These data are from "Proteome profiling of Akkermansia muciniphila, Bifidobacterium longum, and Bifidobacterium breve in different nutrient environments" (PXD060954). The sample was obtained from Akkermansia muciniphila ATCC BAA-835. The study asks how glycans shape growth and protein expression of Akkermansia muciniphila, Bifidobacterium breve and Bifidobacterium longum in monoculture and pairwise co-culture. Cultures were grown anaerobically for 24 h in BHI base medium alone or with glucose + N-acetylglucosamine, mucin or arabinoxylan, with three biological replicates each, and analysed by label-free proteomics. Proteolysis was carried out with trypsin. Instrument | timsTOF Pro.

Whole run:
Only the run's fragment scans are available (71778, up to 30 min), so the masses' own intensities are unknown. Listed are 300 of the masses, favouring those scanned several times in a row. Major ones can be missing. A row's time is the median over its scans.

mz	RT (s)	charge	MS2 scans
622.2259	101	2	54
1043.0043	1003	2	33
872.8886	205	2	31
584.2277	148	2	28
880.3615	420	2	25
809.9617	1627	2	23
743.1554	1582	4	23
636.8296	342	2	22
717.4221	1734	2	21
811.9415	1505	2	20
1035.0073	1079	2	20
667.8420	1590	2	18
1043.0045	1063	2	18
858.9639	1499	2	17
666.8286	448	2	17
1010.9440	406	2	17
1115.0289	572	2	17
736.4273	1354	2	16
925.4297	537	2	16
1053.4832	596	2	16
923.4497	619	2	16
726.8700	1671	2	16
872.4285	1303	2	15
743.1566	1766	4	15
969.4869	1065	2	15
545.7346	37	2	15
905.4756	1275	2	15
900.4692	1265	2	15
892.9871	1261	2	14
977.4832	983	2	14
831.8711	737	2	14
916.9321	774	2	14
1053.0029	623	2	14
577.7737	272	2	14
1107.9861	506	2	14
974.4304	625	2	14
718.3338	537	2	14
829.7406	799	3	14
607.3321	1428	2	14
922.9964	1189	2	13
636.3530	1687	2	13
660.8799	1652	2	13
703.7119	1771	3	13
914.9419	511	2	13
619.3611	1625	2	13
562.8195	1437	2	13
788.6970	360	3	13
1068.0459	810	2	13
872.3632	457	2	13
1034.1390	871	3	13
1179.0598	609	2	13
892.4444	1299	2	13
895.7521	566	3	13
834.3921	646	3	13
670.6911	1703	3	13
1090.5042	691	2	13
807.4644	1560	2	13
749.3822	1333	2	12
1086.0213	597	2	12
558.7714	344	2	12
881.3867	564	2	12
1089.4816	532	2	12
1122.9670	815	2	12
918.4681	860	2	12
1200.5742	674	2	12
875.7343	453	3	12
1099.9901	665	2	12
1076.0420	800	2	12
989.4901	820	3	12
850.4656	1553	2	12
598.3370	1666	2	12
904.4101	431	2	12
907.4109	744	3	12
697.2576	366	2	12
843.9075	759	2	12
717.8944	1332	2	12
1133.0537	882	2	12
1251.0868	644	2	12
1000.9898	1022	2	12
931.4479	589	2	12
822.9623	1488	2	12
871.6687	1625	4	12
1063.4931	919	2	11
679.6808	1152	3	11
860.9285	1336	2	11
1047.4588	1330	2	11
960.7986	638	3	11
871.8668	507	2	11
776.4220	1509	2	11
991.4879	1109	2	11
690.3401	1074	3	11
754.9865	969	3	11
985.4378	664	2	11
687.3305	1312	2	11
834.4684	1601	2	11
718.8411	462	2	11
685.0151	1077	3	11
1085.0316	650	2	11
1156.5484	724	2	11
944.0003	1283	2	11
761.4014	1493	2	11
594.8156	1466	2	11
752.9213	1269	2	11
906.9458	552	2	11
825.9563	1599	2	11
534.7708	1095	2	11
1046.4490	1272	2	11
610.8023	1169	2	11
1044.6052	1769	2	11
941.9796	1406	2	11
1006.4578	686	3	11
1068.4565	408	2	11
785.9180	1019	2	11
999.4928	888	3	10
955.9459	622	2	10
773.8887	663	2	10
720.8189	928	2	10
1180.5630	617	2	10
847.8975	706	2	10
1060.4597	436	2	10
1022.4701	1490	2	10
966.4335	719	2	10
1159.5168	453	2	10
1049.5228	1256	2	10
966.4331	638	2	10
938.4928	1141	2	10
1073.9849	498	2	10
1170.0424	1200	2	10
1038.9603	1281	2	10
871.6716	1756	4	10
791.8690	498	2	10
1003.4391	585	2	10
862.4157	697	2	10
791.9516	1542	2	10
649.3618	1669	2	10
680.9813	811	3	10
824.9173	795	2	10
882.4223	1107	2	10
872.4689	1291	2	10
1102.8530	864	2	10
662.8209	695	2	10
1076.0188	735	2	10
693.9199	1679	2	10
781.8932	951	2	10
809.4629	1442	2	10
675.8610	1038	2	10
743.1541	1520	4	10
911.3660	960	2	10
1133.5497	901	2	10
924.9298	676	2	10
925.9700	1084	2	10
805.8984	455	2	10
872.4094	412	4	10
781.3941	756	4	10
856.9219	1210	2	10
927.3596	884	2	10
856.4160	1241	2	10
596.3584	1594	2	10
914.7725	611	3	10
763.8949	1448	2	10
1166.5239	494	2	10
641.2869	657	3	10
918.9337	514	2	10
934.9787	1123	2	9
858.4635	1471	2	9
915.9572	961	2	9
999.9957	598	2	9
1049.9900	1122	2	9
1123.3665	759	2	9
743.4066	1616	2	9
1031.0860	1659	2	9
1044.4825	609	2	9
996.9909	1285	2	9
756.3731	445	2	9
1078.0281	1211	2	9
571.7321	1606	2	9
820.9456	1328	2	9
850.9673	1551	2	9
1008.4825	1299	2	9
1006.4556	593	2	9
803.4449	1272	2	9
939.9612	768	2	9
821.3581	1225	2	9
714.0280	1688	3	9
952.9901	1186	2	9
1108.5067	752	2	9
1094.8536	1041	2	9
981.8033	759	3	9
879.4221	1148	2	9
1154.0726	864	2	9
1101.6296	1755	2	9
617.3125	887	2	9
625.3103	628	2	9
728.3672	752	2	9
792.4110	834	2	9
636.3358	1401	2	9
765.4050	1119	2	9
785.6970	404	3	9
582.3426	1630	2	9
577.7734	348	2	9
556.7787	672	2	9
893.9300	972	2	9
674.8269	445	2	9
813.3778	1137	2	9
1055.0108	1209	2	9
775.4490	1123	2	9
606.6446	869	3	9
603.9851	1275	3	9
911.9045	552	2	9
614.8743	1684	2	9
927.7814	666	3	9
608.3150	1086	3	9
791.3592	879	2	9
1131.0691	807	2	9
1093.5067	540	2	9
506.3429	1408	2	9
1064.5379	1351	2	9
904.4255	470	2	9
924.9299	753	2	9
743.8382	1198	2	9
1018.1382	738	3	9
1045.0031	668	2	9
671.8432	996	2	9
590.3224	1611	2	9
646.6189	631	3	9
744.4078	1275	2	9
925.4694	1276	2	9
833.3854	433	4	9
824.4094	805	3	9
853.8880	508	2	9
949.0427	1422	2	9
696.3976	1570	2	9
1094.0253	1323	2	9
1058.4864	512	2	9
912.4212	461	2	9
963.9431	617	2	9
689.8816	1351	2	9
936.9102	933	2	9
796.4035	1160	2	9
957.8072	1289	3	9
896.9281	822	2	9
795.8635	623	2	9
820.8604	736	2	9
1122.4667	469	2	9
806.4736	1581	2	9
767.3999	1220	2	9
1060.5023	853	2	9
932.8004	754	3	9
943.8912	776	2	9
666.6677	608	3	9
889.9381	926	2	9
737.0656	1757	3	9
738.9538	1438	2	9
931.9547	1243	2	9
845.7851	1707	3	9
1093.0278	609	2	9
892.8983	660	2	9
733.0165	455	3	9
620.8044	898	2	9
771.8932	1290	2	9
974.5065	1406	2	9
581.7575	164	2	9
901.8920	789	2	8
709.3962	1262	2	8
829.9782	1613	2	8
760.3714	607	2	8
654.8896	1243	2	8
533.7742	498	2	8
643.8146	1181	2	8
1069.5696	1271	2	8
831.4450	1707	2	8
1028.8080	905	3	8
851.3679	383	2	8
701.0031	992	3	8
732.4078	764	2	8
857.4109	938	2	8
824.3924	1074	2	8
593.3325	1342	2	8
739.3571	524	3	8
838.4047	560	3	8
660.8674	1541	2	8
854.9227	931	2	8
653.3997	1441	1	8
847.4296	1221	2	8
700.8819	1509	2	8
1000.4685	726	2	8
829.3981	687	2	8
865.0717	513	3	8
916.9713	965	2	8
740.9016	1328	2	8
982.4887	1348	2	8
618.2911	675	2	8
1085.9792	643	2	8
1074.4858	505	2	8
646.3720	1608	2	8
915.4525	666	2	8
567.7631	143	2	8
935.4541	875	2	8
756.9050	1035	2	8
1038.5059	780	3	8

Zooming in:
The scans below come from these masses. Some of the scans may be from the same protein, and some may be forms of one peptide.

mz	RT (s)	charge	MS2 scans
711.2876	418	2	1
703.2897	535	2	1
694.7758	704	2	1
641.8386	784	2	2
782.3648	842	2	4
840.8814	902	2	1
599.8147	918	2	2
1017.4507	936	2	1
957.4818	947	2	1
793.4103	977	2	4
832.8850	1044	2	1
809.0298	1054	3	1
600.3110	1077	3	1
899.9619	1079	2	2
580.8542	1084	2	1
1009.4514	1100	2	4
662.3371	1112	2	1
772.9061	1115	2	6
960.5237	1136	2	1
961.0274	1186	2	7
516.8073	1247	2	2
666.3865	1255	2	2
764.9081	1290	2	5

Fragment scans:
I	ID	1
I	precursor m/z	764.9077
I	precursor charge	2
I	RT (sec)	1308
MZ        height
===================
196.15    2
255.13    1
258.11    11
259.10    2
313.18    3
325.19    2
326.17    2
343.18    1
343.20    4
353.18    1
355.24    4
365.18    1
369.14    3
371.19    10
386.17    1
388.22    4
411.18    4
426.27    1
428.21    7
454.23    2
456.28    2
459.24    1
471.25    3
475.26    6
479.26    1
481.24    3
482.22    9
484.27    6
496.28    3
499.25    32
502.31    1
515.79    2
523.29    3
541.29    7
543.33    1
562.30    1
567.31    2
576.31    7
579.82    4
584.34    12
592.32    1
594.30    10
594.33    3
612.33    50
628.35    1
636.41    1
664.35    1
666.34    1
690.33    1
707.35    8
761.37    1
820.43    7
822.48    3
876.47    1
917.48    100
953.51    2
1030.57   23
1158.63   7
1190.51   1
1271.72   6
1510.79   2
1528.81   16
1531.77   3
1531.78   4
Rank 1: ADALQLPLMTSVNR, probability 99%
Protein: Riboflavin biosynthesis protein RibBA (ribBA, B2UNE8)
Peaks accounted for: b3 at 258.11, ALQ internal at 313.18, a4 at 343.20, b4-H2O at 353.18, LQL internal at 355.24, b4 at 371.19, ALQL internal at 426.27, DALQ internal at 428.21, y8++ at 459.24, a5 at 471.25, y4 at 475.26, b5-H2O at 481.24, b5-NH3 at 482.22, b5 at 499.25, y9++ at 515.79, y5 at 576.31, y10++ at 579.82, a6 at 584.34, b6-H2O at 594.33, b6 at 612.33, y6 at 707.35, y7 at 820.43, b8 at 822.48, y8 at 917.48, b9 at 953.51, y9 at 1030.57, y10 at 1158.63, y11 at 1271.72, precursor at 1528.81

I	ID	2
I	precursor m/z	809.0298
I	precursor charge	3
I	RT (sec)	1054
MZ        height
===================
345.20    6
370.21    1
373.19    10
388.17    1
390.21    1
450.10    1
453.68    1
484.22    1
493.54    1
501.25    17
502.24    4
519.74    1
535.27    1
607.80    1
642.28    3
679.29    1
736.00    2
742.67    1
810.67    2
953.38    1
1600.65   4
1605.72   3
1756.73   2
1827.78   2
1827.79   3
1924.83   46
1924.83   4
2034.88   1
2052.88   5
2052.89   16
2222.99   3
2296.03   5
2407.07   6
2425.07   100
Rank 1: MAGLQPAGVC[+57.0215]C[+57.0215]EIMKEDGTMAR, probability 90%
Protein: Riboflavin biosynthesis protein RibBA (ribBA, B2UNE8)
Peaks accounted for: a4 at 345.20, AGLQ internal at 370.21, b4 at 373.19, b5-NH3 at 484.22, b5 at 501.25, y9++ at 519.74, y5 at 535.27, y13 at 1600.65, y15 at 1756.73, y16 at 1827.79, y17 at 1924.83, y18-H2O at 2034.88, y18 at 2052.89, y20 at 2222.99, precursor at 2425.07

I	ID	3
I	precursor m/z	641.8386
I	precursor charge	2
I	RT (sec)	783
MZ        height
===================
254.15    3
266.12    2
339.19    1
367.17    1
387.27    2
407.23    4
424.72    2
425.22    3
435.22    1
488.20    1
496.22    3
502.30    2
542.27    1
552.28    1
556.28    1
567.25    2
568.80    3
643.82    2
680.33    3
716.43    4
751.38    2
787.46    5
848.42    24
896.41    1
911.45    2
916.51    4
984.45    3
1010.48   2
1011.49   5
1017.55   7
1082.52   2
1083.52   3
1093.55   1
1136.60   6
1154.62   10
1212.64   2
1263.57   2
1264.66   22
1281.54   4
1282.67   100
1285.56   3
Rank 1: AGHTEATIDLVR, probability 99%
Protein: Riboflavin biosynthesis protein RibBA (ribBA, B2UNE8)
Peaks accounted for: b3 at 266.12, b4 at 367.17, y3 at 387.27, b5 at 496.22, y4 at 502.30, b6 at 567.25, y10-H2O++ at 568.80, y6 at 716.43, y7 at 787.46, b9 at 896.41, y8 at 916.51, y9 at 1017.55, y10-H2O at 1136.60, y10 at 1154.62, precursor at 1282.67

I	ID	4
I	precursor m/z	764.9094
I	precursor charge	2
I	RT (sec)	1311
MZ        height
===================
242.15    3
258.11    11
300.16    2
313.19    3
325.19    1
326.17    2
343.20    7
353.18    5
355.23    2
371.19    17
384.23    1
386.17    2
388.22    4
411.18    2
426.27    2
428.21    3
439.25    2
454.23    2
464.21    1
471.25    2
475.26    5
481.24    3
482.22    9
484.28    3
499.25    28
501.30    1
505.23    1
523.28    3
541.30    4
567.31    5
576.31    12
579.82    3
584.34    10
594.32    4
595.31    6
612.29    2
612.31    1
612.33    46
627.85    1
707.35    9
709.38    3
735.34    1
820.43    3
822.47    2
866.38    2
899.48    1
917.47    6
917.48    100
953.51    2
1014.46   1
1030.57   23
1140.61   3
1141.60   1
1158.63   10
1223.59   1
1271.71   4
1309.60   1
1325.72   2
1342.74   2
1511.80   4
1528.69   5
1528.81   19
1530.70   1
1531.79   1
The same precursor as scan 1 and at about the same time. The peaks in common include that scan's y5, y6, y7, y8, y9, y10, y10++ and y11.
Rank 1: ADALQLPLMTSVNR, probability 99%
Protein: Riboflavin biosynthesis protein RibBA (ribBA, B2UNE8)
Peaks accounted for: LQ internal at 242.15, b3 at 258.11, DAL internal at 300.16, ALQ internal at 313.19, a4 at 343.20, b4-H2O at 353.18, LQL internal at 355.23, b4 at 371.19, ALQL internal at 426.27, DALQ internal at 428.21, a5 at 471.25, y4 at 475.26, b5-H2O at 481.24, b5-NH3 at 482.22, b5 at 499.25, y5 at 576.31, y10++ at 579.82, a6 at 584.34, b6-H2O at 594.32, b6-NH3 at 595.31, b6 at 612.33, y11-NH3++ at 627.85, y6 at 707.35, b7 at 709.38, y7 at 820.43, b8 at 822.47, y8-H2O at 899.48, y8 at 917.48, b9 at 953.51, y9 at 1030.57, y10-H2O at 1140.61, y10 at 1158.63, y11 at 1271.71, y12-NH3 at 1325.72, y12 at 1342.74, precursor at 1528.81
Another precursor seems to contribute: M[+15.9949]ASPLFMMVDSGAR, charge 2, m/z 764.85; its peaks: y5 at 505.23, y7 at 735.34, y8 at 866.38, y11 at 1223.59

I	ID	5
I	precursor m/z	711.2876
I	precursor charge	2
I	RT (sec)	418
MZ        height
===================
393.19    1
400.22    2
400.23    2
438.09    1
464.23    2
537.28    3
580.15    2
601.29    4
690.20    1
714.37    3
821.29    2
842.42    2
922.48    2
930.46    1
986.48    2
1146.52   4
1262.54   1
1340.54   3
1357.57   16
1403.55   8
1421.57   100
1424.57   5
Rank 1: C[+57.0215]DC[+57.0215]GSQLHAAM[+15.9949]R, probability 90%
Protein: Riboflavin biosynthesis protein RibBA (ribBA, B2UNE8)
Peaks accounted for: y3 at 393.19, y4 at 464.23, y5-CH4SO at 537.28, b5 at 580.15, y5 at 601.29, b6-H2O at 690.20, y6 at 714.37, b7 at 821.29, y7 at 842.42, y9-CH4SO at 922.48, y9 at 986.48, y10 at 1146.52, precursor at 1421.57

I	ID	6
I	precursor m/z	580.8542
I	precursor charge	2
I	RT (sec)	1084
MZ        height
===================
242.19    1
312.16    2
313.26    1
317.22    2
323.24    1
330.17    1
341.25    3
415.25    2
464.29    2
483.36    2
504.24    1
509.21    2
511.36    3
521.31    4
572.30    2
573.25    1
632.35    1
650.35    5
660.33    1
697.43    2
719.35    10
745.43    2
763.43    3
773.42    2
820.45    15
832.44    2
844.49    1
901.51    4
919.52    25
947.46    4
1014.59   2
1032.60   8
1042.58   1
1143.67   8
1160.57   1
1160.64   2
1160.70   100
Rank 1: KIVGLEGFGIK, probability 99%
Protein: Riboflavin biosynthesis protein RibBA (ribBA, B2UNE8)
Peaks accounted for: b2 at 242.19, a3 at 313.26, y3 at 317.22, b3-H2O at 323.24, b3 at 341.25, y4 at 464.29, a5 at 483.36, b5 at 511.36, y5 at 521.31, y6-H2O at 632.35, y6 at 650.35, b7 at 697.43, y7-H2O at 745.43, y7 at 763.43, y8 at 820.45, b8 at 844.49, b9 at 901.51, y9 at 919.52, b10 at 1014.59, y10 at 1032.60, precursor at 1160.70

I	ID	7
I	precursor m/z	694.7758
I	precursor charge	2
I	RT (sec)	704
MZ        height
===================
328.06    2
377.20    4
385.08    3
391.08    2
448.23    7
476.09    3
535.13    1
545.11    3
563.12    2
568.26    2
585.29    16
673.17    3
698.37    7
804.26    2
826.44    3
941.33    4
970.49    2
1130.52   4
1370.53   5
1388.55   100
Rank 1: C[+39.9949]DC[+57.0215]GSQLHAAMR, probability 75%
Protein: Riboflavin biosynthesis protein RibBA (ribBA, B2UNE8), if the peptide is right
Peaks accounted for: y3 at 377.20, a3 at 391.08, y4 at 448.23, b4 at 476.09, a5 at 535.13, b5-H2O at 545.11, b5 at 563.12, y5-NH3 at 568.26, y5 at 585.29, b6-H2O at 673.17, y6 at 698.37, b7 at 804.26, y7 at 826.44, b8 at 941.33, y9 at 970.49, y10 at 1130.52, precursor at 1388.55

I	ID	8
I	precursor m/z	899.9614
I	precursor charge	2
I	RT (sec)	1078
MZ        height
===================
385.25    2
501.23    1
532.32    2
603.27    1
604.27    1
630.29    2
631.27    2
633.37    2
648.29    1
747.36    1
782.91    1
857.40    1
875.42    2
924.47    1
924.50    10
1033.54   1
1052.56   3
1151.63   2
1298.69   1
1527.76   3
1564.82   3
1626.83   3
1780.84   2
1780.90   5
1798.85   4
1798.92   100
Rank 1: ATVNDFVQPGHTFPLR, probability 99%
Protein: Riboflavin biosynthesis protein RibBA (ribBA, B2UNE8)
Peaks accounted for: y3 at 385.25, b5 at 501.23, y4 at 532.32, b6-H2O at 630.29, b6-NH3 at 631.27, y5 at 633.37, b6 at 648.29, b7 at 747.36, b8-H2O at 857.40, b8 at 875.42, y8 at 924.50, y9 at 1052.56, y10 at 1151.63, y11 at 1298.69, y13 at 1527.76, y14 at 1626.83, precursor at 1798.92

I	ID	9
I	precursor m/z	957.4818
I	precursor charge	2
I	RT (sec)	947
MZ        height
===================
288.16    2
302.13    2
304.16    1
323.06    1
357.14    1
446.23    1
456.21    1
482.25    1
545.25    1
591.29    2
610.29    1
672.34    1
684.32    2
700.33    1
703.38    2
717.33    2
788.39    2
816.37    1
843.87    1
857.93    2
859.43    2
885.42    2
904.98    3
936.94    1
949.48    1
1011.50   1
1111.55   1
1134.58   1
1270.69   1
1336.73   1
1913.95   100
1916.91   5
Rank 1: TVSVDAAHDITTGISAAER, probability 35%
Protein: Riboflavin biosynthesis protein RibBA (ribBA, B2UNE8), if the peptide is right
Peaks accounted for: b3 at 288.16, y2 at 304.16, y7 at 703.38, precursor at 1913.95

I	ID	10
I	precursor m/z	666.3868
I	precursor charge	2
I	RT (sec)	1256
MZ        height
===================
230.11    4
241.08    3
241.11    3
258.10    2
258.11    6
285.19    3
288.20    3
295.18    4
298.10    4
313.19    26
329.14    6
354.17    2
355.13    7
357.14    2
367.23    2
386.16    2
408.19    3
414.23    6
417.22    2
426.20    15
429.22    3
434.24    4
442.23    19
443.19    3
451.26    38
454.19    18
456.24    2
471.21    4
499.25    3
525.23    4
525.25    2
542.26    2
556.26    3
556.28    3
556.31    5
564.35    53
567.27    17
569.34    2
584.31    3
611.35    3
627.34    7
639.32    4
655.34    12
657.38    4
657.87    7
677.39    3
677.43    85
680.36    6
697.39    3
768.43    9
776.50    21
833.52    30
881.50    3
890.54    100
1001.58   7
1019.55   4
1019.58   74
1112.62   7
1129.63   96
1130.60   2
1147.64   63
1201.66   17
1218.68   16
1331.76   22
Rank 1: IAQEGGVLLYLR, probability 99%
Protein: Riboflavin biosynthesis protein RibBA (ribBA, B2UNE8)
Peaks accounted for: QE-CO internal at 230.11, QE internal at 258.11, a3 at 285.19, y2 at 288.20, b3-H2O at 295.18, b3 at 313.19, AQE internal at 329.14, AQEG internal at 386.16, a4 at 414.23, y3-NH3 at 434.24, b4 at 442.23, y3 at 451.26, b5 at 499.25, b6 at 556.28, y4 at 564.35, a7 at 627.34, b7 at 655.34, precursor-H2O++ at 657.38, precursor-NH3++ at 657.87, y5 at 677.43, b8 at 768.43, y6 at 776.50, y7 at 833.52, b9 at 881.50, y8 at 890.54, y9-H2O at 1001.58, y9 at 1019.58, y10-H2O at 1129.63, y10 at 1147.64, y11-NH3 at 1201.66, y11 at 1218.68, precursor at 1331.76

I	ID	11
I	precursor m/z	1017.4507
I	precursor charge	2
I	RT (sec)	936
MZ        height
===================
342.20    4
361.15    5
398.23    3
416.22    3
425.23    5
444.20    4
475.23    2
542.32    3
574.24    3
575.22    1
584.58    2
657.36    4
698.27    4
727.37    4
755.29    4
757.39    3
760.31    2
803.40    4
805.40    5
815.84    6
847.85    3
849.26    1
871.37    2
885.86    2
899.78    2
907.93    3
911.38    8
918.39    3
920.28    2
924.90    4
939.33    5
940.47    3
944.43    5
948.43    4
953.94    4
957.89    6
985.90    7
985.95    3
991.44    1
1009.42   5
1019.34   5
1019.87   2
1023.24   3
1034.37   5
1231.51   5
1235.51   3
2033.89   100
Rank 1: LVETVNM[+15.9949]PTDYGDFTC[+57.0215]R, probability 90%
Protein: Riboflavin biosynthesis protein RibBA (ribBA, B2UNE8)
Peaks accounted for: b3 at 342.20, b5 at 542.32, b7 at 803.40, y15++ at 911.38, y10 at 1231.51, precursor at 2033.89

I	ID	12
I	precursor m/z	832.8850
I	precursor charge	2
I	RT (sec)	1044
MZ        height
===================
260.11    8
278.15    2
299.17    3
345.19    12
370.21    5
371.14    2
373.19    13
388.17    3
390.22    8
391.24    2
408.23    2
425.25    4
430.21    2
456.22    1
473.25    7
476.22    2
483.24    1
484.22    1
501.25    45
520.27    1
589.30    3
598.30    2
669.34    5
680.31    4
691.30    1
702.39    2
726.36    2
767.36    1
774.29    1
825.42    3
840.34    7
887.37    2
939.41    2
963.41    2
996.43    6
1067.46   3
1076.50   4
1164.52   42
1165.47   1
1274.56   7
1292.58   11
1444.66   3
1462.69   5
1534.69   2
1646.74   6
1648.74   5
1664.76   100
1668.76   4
Compared with scan 2, the neutral mass is about 760.31 Da lighter. The peaks in common include that scan's b4 and b5. Shifted by that mass: scan 2's y13 to 840.34 (y6 here), y15 to 996.43 (y8 here), y16 to 1067.46 (y9 here), y17 to 1164.52 (y10 here), y18 to 1292.58 (y11 here).
Rank 1: MAGLQPAGVC[+57.0215]C[+57.0215]EIMK, probability 99%
Protein: Riboflavin biosynthesis protein RibBA (ribBA, B2UNE8)
Peaks accounted for: b3 at 260.11, y2 at 278.15, GLQ internal at 299.17, a4 at 345.19, AGLQ internal at 370.21, b4 at 373.19, AGVC[+57.0215] internal at 388.17, y3 at 391.24, a5 at 473.25, b5-H2O at 483.24, b5-NH3 at 484.22, b5 at 501.25, y4 at 520.27, b6 at 598.30, b7 at 669.34, y5 at 680.31, b8 at 726.36, y14++ at 767.36, b9 at 825.42, y6 at 840.34, y7 at 939.41, y8 at 996.43, y9 at 1067.46, y10 at 1164.52, y11-H2O at 1274.56, y11 at 1292.58, y13-H2O at 1444.66, y13 at 1462.69, precursor at 1664.76
Another precursor seems to contribute: M[+15.9949]NTIIIGSQWGDEGK, charge 2, m/z 832.90; its peaks: b4 at 476.22, b5 at 589.30, y6 at 691.30, b6 at 702.39, y9 at 963.41, y10 at 1076.50

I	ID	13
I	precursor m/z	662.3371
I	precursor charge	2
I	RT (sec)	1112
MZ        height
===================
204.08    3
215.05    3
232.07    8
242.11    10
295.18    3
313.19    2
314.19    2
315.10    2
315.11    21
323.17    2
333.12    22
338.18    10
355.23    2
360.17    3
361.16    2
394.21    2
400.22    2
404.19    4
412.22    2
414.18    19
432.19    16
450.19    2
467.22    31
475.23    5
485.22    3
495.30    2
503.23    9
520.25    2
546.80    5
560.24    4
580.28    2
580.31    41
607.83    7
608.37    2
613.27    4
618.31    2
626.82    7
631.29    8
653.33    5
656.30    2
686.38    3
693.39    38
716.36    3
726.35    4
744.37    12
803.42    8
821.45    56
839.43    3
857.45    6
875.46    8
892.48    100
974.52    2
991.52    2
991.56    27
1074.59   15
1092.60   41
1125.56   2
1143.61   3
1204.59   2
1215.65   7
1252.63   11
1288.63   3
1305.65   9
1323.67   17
Rank 1: AC[+57.0215]TVAQLIEYR, probability 99%
Protein: Riboflavin biosynthesis protein RibBA (ribBA, B2UNE8)
Peaks accounted for: a2 at 204.08, b2 at 232.07, AQL internal at 313.19, b3-H2O at 315.11, b3 at 333.12, y2 at 338.18, QLI internal at 355.23, b4-H2O at 414.18, b4 at 432.19, y3 at 467.22, a5 at 475.23, b5-H2O at 485.22, b5 at 503.23, y9++ at 546.80, y4 at 580.31, b6-H2O at 613.27, y10-NH3++ at 618.31, y10++ at 626.82, b6 at 631.29, precursor-H2O++ at 653.33, y5 at 693.39, b7-H2O at 726.35, b7 at 744.37, y6 at 821.45, b8 at 857.45, y7-NH3 at 875.46, y7 at 892.48, y8-NH3 at 974.52, y8 at 991.56, y9-H2O at 1074.59, y9 at 1092.60, y10 at 1252.63, precursor at 1323.67

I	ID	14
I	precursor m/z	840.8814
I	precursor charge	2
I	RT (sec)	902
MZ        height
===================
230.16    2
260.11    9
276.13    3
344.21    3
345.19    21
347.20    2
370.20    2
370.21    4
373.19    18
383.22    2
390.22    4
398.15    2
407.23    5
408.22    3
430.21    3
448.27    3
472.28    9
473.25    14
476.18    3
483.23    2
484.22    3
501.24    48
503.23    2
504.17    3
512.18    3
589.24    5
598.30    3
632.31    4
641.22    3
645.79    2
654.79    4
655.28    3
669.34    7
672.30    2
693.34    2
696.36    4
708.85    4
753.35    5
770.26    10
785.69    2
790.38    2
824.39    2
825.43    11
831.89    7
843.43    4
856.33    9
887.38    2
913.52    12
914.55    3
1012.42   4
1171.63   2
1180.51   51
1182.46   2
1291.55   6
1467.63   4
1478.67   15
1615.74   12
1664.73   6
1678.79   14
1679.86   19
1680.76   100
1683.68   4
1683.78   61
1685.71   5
Against scan 12, the neutral mass is about 15.99 Da heavier. The peaks in common include scan 12's b3, b4, b5, b6, b7 and b9. Moved by the same mass: that scan's y3 to 407.23, y6 to 856.33, y8 to 1012.42, y10 to 1180.51, y13 to 1478.67.
Rank 1: MAGLQPAGVC[+57.0215]C[+57.0215]EIM[+15.9949]K, probability 99%
Protein: Riboflavin biosynthesis protein RibBA (ribBA, B2UNE8)
Peaks accounted for: b3 at 260.11, y2-H2O at 276.13, a4 at 345.19, b4 at 373.19, y3 at 407.23, a5 at 473.25, b5-H2O at 483.23, b5-NH3 at 484.22, b5 at 501.24, b6 at 598.30, y5-CH4SO at 632.31, y11-H2O++ at 645.79, y11++ at 654.79, b7 at 669.34, b9 at 825.43, y6 at 856.33, y8 at 1012.42, y10 at 1180.51, y11-NH3 at 1291.55, y13 at 1478.67, precursor at 1680.76

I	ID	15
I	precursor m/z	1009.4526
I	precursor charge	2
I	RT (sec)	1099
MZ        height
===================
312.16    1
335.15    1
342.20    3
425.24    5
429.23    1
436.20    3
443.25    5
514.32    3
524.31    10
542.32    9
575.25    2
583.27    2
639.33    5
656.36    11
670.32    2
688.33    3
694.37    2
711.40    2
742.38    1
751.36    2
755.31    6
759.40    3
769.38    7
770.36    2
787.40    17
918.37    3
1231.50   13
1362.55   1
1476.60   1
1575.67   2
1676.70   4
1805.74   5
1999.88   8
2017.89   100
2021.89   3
Compared with scan 11, this peptide measures about 16.00 Da lighter. Recurring here: scan 11's b3, b5 and y10. Moved by the same mass: scan 11's b7 to 787.40.
Rank 1: LVETVNMPTDYGDFTC[+57.0215]R, probability 99%
Protein: Riboflavin biosynthesis protein RibBA (ribBA, B2UNE8)
Peaks accounted for: y2 at 335.15, b3 at 342.20, b4-H2O at 425.24, VETV internal at 429.23, y3 at 436.20, b4 at 443.25, a5 at 514.32, b5-H2O at 524.31, b5 at 542.32, y4 at 583.27, b6-NH3 at 639.33, b6 at 656.36, y6 at 755.31, a7 at 759.40, b7-H2O at 769.38, b7-NH3 at 770.36, b7 at 787.40, y7 at 918.37, y10 at 1231.50, y11 at 1362.55, y12 at 1476.60, y13 at 1575.67, y14 at 1676.70, y15 at 1805.74, precursor at 2017.89

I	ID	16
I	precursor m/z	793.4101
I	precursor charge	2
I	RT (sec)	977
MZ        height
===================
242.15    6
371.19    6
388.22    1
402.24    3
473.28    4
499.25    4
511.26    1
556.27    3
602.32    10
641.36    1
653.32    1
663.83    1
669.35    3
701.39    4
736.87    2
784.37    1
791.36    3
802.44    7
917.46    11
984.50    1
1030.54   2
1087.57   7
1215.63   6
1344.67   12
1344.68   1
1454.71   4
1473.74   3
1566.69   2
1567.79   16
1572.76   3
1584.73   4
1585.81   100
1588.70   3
Rank 1: LQEQGLDTVEANLR, probability 99%
Protein: Riboflavin biosynthesis protein RibBA (ribBA, B2UNE8)
Peaks accounted for: b2 at 242.15, b3 at 371.19, y3 at 402.24, y4 at 473.28, b4 at 499.25, b5 at 556.27, y5 at 602.32, a6 at 641.36, y12-H2O++ at 663.83, b6 at 669.35, y6 at 701.39, y13++ at 736.87, b7 at 784.37, y7 at 802.44, y8 at 917.46, b9 at 984.50, y9 at 1030.54, y10 at 1087.57, y11 at 1215.63, y12 at 1344.67, y13-H2O at 1454.71, precursor at 1585.81

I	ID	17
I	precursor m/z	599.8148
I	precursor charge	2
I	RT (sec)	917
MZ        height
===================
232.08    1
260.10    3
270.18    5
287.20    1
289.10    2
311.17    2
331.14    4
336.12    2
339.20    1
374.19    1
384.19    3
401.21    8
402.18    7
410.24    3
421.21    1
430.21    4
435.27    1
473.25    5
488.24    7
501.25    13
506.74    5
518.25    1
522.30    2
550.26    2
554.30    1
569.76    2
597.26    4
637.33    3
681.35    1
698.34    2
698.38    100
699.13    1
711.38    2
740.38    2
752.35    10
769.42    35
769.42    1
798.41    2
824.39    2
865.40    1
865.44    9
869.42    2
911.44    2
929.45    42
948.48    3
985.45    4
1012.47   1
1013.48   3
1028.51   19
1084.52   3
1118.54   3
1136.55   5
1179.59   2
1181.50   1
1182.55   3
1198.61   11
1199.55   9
Rank 1: GLVC[+57.0215]APLSPER, probability 99%
Protein: Riboflavin biosynthesis protein RibBA (ribBA, B2UNE8)
Peaks accounted for: VC[+57.0215] internal at 260.10, b3 at 270.18, VC[+57.0215]A internal at 331.14, y3 at 401.21, b4 at 430.21, a5 at 473.25, y4 at 488.24, b5 at 501.25, y6-NH3 at 681.35, y6 at 698.38, b7 at 711.38, y7 at 769.42, b8 at 798.41, y8-H2O at 911.44, y8 at 929.45, y9 at 1028.51, precursor at 1198.61
Another precursor seems to contribute: TSM[+15.9949]IDDSFIR, charge 2, m/z 600.78; its peaks: b3 at 336.12, y3 at 435.27, y4 at 522.30, y5 at 637.33, y6 at 752.35, y7 at 865.44, y8 at 1012.47

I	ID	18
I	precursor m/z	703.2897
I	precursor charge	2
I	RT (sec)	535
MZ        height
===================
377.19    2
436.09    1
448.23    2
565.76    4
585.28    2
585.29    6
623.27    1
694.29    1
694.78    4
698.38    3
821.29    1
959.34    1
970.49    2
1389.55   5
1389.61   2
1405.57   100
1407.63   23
Compared with scan 5, this peptide measures about 16.00 Da lighter. Shared peaks include scan 5's b7. Shifted by that mass: scan 5's y3 to 377.19, y4 to 448.23, y5 to 585.29, y6 to 698.38, y9 to 970.49.
Rank 1: C[+57.0215]DC[+57.0215]GSQLHAAMR, probability 99%
Protein: Riboflavin biosynthesis protein RibBA (ribBA, B2UNE8)
Peaks accounted for: y3 at 377.19, b3 at 436.09, y4 at 448.23, y10++ at 565.76, y5 at 585.29, y11++ at 623.27, precursor-H2O++ at 694.29, precursor-NH3++ at 694.78, y6 at 698.38, b7 at 821.29, y9 at 970.49, precursor at 1405.57

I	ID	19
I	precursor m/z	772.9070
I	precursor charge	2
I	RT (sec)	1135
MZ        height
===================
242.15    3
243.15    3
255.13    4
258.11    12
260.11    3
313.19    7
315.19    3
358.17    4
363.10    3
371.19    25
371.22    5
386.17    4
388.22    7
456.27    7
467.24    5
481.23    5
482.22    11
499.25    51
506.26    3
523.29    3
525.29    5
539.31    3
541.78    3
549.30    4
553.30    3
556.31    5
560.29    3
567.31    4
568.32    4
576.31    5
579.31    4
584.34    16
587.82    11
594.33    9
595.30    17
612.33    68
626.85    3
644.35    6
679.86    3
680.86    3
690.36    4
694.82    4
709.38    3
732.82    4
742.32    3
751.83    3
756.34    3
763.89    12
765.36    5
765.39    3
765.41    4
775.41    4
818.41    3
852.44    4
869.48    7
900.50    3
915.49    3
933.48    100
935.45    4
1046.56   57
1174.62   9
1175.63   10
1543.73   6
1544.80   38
Relative to scan 4, the neutral mass is about 16.00 Da heavier. The peaks in common include scan 4's b3, b4, b5, b6, b7 and y5. Shifted by that mass, divided by the ion's charge: that scan's y8 to 933.48, y9 to 1046.56, y10 to 1174.62, y10++ to 587.82.
Rank 1: ADALQLPLM[+15.9949]TSVNR, probability 99%
Protein: Riboflavin biosynthesis protein RibBA (ribBA, B2UNE8)
Peaks accounted for: LQ internal at 242.15, b3 at 258.11, ALQ internal at 313.19, b4 at 371.19, y3 at 388.22, y8++ at 467.24, b5-H2O at 481.23, b5-NH3 at 482.22, b5 at 499.25, y5 at 576.31, y10-NH3++ at 579.31, a6 at 584.34, y10++ at 587.82, b6-H2O at 594.33, b6-NH3 at 595.30, b6 at 612.33, y11++ at 644.35, b7 at 709.38, precursor-H2O++ at 763.89, y7-H2O at 818.41, y8-CH4SO at 869.48, y8 at 933.48, y9 at 1046.56, y10 at 1174.62, y10 iso1 at 1175.63, precursor at 1544.80

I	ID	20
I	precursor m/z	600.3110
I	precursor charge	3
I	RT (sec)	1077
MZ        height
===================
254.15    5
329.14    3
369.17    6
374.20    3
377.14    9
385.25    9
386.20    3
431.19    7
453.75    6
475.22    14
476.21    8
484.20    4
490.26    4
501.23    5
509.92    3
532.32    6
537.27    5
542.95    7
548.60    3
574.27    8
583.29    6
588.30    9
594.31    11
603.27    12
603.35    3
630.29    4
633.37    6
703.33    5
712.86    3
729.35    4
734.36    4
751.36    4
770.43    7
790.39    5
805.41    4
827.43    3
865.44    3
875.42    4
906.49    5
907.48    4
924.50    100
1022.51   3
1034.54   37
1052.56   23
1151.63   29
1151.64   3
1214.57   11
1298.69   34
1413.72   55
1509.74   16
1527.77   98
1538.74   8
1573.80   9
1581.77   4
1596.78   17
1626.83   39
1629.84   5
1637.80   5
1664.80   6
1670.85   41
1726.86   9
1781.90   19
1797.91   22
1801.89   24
Same neutral mass as scan 8, in a different charge state and at about the same time. Shared peaks include scan 8's y4, y5, y8, y9, y10, y11, y13 and y14.
Rank 1: ATVNDFVQPGHTFPLR, probability 99%
Protein: Riboflavin biosynthesis protein RibBA (ribBA, B2UNE8)
Peaks accounted for: b3-H2O at 254.15, VND internal at 329.14, b4-NH3 at 369.17, NDF internal at 377.14, y3 at 385.25, b4 at 386.20, y8-H2O++ at 453.75, VNDF internal at 476.21, b5-NH3 at 484.20, b5 at 501.23, y13+++ at 509.92, y4 at 532.32, y14+++ at 542.95, precursor-H2O+++ at 594.31, b6-H2O at 630.29, y5 at 633.37, b7-H2O at 729.35, y6 at 770.43, y14-NH3++ at 805.41, b8 at 875.42, y8-H2O at 906.49, y8-NH3 at 907.48, y8 at 924.50, y9-H2O at 1034.54, y9 at 1052.56, y10 at 1151.63, y11 at 1298.69, y12 at 1413.72, y13-H2O at 1509.74, y13 at 1527.77, y14 at 1626.83
Another precursor seems to contribute: MPLVFHGGSGSELSDIR, charge 3, m/z 601.30; its peaks: y4 at 490.26, y5 at 603.35, y12 at 1214.57, y15 at 1573.80, y16 at 1670.85

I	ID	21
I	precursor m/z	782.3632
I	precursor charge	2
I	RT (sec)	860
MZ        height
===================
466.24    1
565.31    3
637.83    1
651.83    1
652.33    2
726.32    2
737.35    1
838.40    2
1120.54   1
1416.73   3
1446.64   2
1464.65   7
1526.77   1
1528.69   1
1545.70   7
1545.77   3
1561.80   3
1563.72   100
Rank 1: VHSEC[+57.0215]LTGDVFGSR, probability 90%
Protein: Riboflavin biosynthesis protein RibBA (ribBA, B2UNE8)
Peaks accounted for: y4 at 466.24, y5 at 565.31, b6 at 726.32, y7 at 737.35, y8 at 838.40, y13-H2O at 1446.64, y13 at 1464.65, precursor at 1563.72

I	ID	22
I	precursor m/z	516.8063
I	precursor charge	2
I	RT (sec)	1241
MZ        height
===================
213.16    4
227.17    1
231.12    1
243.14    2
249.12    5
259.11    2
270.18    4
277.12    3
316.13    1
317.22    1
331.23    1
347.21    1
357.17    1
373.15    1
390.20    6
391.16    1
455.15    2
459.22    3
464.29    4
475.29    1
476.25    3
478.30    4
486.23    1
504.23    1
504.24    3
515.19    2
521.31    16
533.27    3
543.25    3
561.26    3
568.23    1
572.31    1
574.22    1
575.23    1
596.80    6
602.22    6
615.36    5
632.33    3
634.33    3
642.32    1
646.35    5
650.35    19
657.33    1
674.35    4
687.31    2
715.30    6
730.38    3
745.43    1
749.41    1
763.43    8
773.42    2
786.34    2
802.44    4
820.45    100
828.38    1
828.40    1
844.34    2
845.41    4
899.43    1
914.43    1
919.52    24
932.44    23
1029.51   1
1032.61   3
Compared with scan 6, the neutral mass is about 128.10 Da lighter. The peaks in common include that scan's y3, y4, y5, y6, y7, y8 and y9. Moved by the same mass: that scan's b3 to 213.16 (b2 here), b9 to 773.42 (b8 here).
Rank 1: IVGLEGFGIK, probability 99%
Protein: Riboflavin biosynthesis protein RibBA (ribBA, B2UNE8)
Peaks accounted for: b2 at 213.16, b3 at 270.18, y3 at 317.22, y4 at 464.29, y5 at 521.31, y6-H2O at 632.33, y6 at 650.35, y7-H2O at 745.43, y7 at 763.43, b8 at 773.42, y8-H2O at 802.44, y8 at 820.45, y9 at 919.52, precursor at 1032.61
Another precursor seems to contribute: ILEFISDDHFLAK, charge 3, m/z 516.61; its peaks: b2 at 227.17, y3 at 331.23, y4 at 478.30, y5 at 615.36, y6 at 730.38, y7 at 845.41, y8 at 932.44

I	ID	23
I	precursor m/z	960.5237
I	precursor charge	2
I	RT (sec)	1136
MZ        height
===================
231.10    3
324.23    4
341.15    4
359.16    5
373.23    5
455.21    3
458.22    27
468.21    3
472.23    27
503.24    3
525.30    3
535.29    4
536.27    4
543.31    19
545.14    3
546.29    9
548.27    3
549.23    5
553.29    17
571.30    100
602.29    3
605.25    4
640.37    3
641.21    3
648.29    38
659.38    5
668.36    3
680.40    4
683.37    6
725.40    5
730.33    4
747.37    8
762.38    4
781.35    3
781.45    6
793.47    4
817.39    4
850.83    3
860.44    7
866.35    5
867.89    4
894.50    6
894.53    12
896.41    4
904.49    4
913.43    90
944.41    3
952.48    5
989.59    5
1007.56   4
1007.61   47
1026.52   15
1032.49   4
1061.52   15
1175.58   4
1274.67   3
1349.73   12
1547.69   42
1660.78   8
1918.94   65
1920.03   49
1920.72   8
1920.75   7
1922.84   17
Rank 1: ITEQVPLIIPPNEQNSK, probability 90%
Protein: Riboflavin biosynthesis protein RibBA (ribBA, B2UNE8)
Peaks accounted for: PLI internal at 324.23, PNE internal at 341.15, TEQ internal at 359.16, b4-NH3 at 455.21, TEQV internal at 458.22, b4 at 472.23, a5 at 543.31, b5-H2O at 553.29, b5 at 571.30, b6 at 668.36, b7 at 781.45, b8 at 894.53, y8-NH3 at 896.41, y8 at 913.43, b9-H2O at 989.59, b9 at 1007.61, y9 at 1026.52, y12 at 1349.73, precursor at 1920.03
Another precursor seems to contribute: AQAYDVVLNGTELGGGSIR, charge 2, m/z 960.50; its peaks: y6 at 546.29, b5 at 549.23, b6 at 648.29, y7 at 659.38, b7 at 747.37, b8 at 860.44

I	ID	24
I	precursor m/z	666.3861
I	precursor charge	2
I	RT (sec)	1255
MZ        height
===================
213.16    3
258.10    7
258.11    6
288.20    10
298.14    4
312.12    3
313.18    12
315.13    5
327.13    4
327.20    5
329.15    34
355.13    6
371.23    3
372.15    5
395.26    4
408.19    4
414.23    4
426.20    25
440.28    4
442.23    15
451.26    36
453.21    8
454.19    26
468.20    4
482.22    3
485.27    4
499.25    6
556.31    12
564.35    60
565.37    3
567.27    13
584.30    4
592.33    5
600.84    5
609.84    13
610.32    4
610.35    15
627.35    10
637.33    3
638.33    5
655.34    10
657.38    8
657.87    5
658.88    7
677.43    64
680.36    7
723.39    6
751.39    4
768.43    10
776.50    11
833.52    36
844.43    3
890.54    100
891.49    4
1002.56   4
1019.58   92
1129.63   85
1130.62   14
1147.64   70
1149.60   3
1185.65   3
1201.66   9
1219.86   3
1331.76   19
The same precursor as scan 10 and at about the same time. Recurring here: that scan's y3, y4, y5, y6, y7, y8, y9 and y10.
Rank 1: IAQEGGVLLYLR, probability 99%
Protein: Riboflavin biosynthesis protein RibBA (ribBA, B2UNE8)
Peaks accounted for: y2 at 288.20, b3 at 313.18, QEG internal at 315.13, GGVL internal at 327.20, AQE internal at 329.15, QEGG internal at 372.15, b4 at 442.23, y3 at 451.26, b5-NH3 at 482.22, b5 at 499.25, y4 at 564.35, y11-H2O++ at 600.84, y11++ at 609.84, y11++ iso1 at 610.35, a7 at 627.35, b7-H2O at 637.33, b7 at 655.34, precursor-H2O++ at 657.38, precursor-NH3++ at 657.87, y5 at 677.43, b8-NH3 at 751.39, b8 at 768.43, y6 at 776.50, y7 at 833.52, y8 at 890.54, y9-NH3 at 1002.56, y9 at 1019.58, y10-H2O at 1129.63, y10-NH3 at 1130.62, y10 at 1147.64, y11-NH3 at 1201.66, precursor at 1331.76

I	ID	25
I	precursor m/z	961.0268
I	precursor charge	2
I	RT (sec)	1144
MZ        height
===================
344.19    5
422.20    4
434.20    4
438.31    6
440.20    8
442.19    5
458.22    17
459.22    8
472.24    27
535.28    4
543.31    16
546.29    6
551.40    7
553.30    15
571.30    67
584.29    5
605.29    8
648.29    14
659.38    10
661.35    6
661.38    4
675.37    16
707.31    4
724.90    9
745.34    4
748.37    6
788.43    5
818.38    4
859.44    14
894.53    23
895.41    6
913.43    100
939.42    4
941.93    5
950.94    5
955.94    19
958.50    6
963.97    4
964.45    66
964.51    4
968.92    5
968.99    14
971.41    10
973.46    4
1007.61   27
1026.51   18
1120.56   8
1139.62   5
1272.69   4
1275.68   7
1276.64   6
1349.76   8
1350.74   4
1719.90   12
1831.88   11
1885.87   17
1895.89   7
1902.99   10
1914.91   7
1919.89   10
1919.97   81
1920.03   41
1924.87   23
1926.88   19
Rank 1: ITEQVPLIIPPNEQNSK at M+1, probability 90%
Protein: Riboflavin biosynthesis protein RibBA (ribBA, B2UNE8)
Peaks accounted for: b3 at 344.19, y4-H2O at 458.22, y4-NH3 at 459.22, b4 at 472.24, a5 at 543.31, b5-H2O at 553.30, b5 at 571.30, y5 at 605.29, y12++ at 675.37, y13++ at 724.90, b8 at 894.53, y8-H2O at 895.41, y8 at 913.43, b9 at 1007.61, y9 at 1026.51, y10 at 1139.62, y12 at 1349.76, precursor at 1920.03

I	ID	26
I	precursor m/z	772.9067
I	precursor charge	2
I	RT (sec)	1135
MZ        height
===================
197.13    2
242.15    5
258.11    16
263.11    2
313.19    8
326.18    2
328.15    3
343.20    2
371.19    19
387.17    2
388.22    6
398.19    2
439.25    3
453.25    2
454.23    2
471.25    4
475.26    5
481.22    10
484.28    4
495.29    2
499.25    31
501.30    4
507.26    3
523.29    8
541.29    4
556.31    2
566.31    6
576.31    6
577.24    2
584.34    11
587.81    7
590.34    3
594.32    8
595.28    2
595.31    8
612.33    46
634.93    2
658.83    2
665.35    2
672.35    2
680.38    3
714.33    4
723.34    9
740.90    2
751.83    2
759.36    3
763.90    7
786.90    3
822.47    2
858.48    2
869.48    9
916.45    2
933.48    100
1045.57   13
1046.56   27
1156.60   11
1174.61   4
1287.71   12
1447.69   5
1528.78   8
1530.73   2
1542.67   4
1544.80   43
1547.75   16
The same precursor as scan 19 and at about the same time. Recurring here: scan 19's b4, b5, b6, y5, y8, y9, y10 and y10++.
Rank 1: ADALQLPLM[+15.9949]TSVNR, probability 99%
Protein: Riboflavin biosynthesis protein RibBA (ribBA, B2UNE8)
Peaks accounted for: LQ internal at 242.15, b3 at 258.11, ALQ internal at 313.19, a4 at 343.20, b4 at 371.19, a5 at 471.25, y4 at 475.26, b5 at 499.25, y5 at 576.31, a6 at 584.34, y10++ at 587.81, b6-H2O at 594.32, b6-NH3 at 595.31, b6 at 612.33, y6 at 723.34, precursor-H2O++ at 763.90, b8 at 822.47, y8-CH4SO at 869.48, y8-NH3 at 916.45, y8 at 933.48, y9 at 1046.56, y10-H2O at 1156.60, y10 at 1174.61, y11 at 1287.71, precursor at 1544.80

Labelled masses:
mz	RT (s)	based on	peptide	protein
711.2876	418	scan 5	C[+57.0215]DC[+57.0215]GSQLHAAM[+15.9949]R	ribBA
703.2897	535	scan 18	C[+57.0215]DC[+57.0215]GSQLHAAMR	ribBA
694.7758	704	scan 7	C[+39.9949]DC[+57.0215]GSQLHAAMR (uncertain)	ribBA, if the peptide is right
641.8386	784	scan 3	AGHTEATIDLVR	ribBA
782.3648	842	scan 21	VHSEC[+57.0215]LTGDVFGSR	ribBA
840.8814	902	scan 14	MAGLQPAGVC[+57.0215]C[+57.0215]EIM[+15.9949]K	ribBA
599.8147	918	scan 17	GLVC[+57.0215]APLSPER	ribBA
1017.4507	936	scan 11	LVETVNM[+15.9949]PTDYGDFTC[+57.0215]R	ribBA
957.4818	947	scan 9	TVSVDAAHDITTGISAAER (only a guess)	ribBA, if the peptide is right
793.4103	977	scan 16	LQEQGLDTVEANLR	ribBA
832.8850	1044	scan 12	MAGLQPAGVC[+57.0215]C[+57.0215]EIMK	ribBA
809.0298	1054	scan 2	MAGLQPAGVC[+57.0215]C[+57.0215]EIMKEDGTMAR	ribBA
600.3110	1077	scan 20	ATVNDFVQPGHTFPLR	ribBA
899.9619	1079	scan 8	ATVNDFVQPGHTFPLR	ribBA
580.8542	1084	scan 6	KIVGLEGFGIK	ribBA
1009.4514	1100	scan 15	LVETVNMPTDYGDFTC[+57.0215]R	ribBA
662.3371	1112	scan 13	AC[+57.0215]TVAQLIEYR	ribBA
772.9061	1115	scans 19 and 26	ADALQLPLM[+15.9949]TSVNR	ribBA
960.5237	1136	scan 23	ITEQVPLIIPPNEQNSK	ribBA
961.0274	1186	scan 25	ITEQVPLIIPPNEQNSK at M+1	ribBA
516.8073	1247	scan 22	IVGLEGFGIK	ribBA
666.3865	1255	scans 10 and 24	IAQEGGVLLYLR	ribBA
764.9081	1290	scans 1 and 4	ADALQLPLMTSVNR	ribBA

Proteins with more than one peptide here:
- Scans 1, 2, 3, 4, 5, 6, 8, 10, 11, 12, 13, 14, 15, 16, 17, 18, 19, 20, 21, 22, 23, 24, 25 and 26: 15 peptides of Riboflavin biosynthesis protein RibBA (ribBA, B2UNE8). These scans cover residues 58-82, 120-135, 145-178, 193-203, 212-228, 257-270, 272-283, 285-296, 313-326 and 360-387 of its 400 residues. Scans 7 and 9 may belong here too.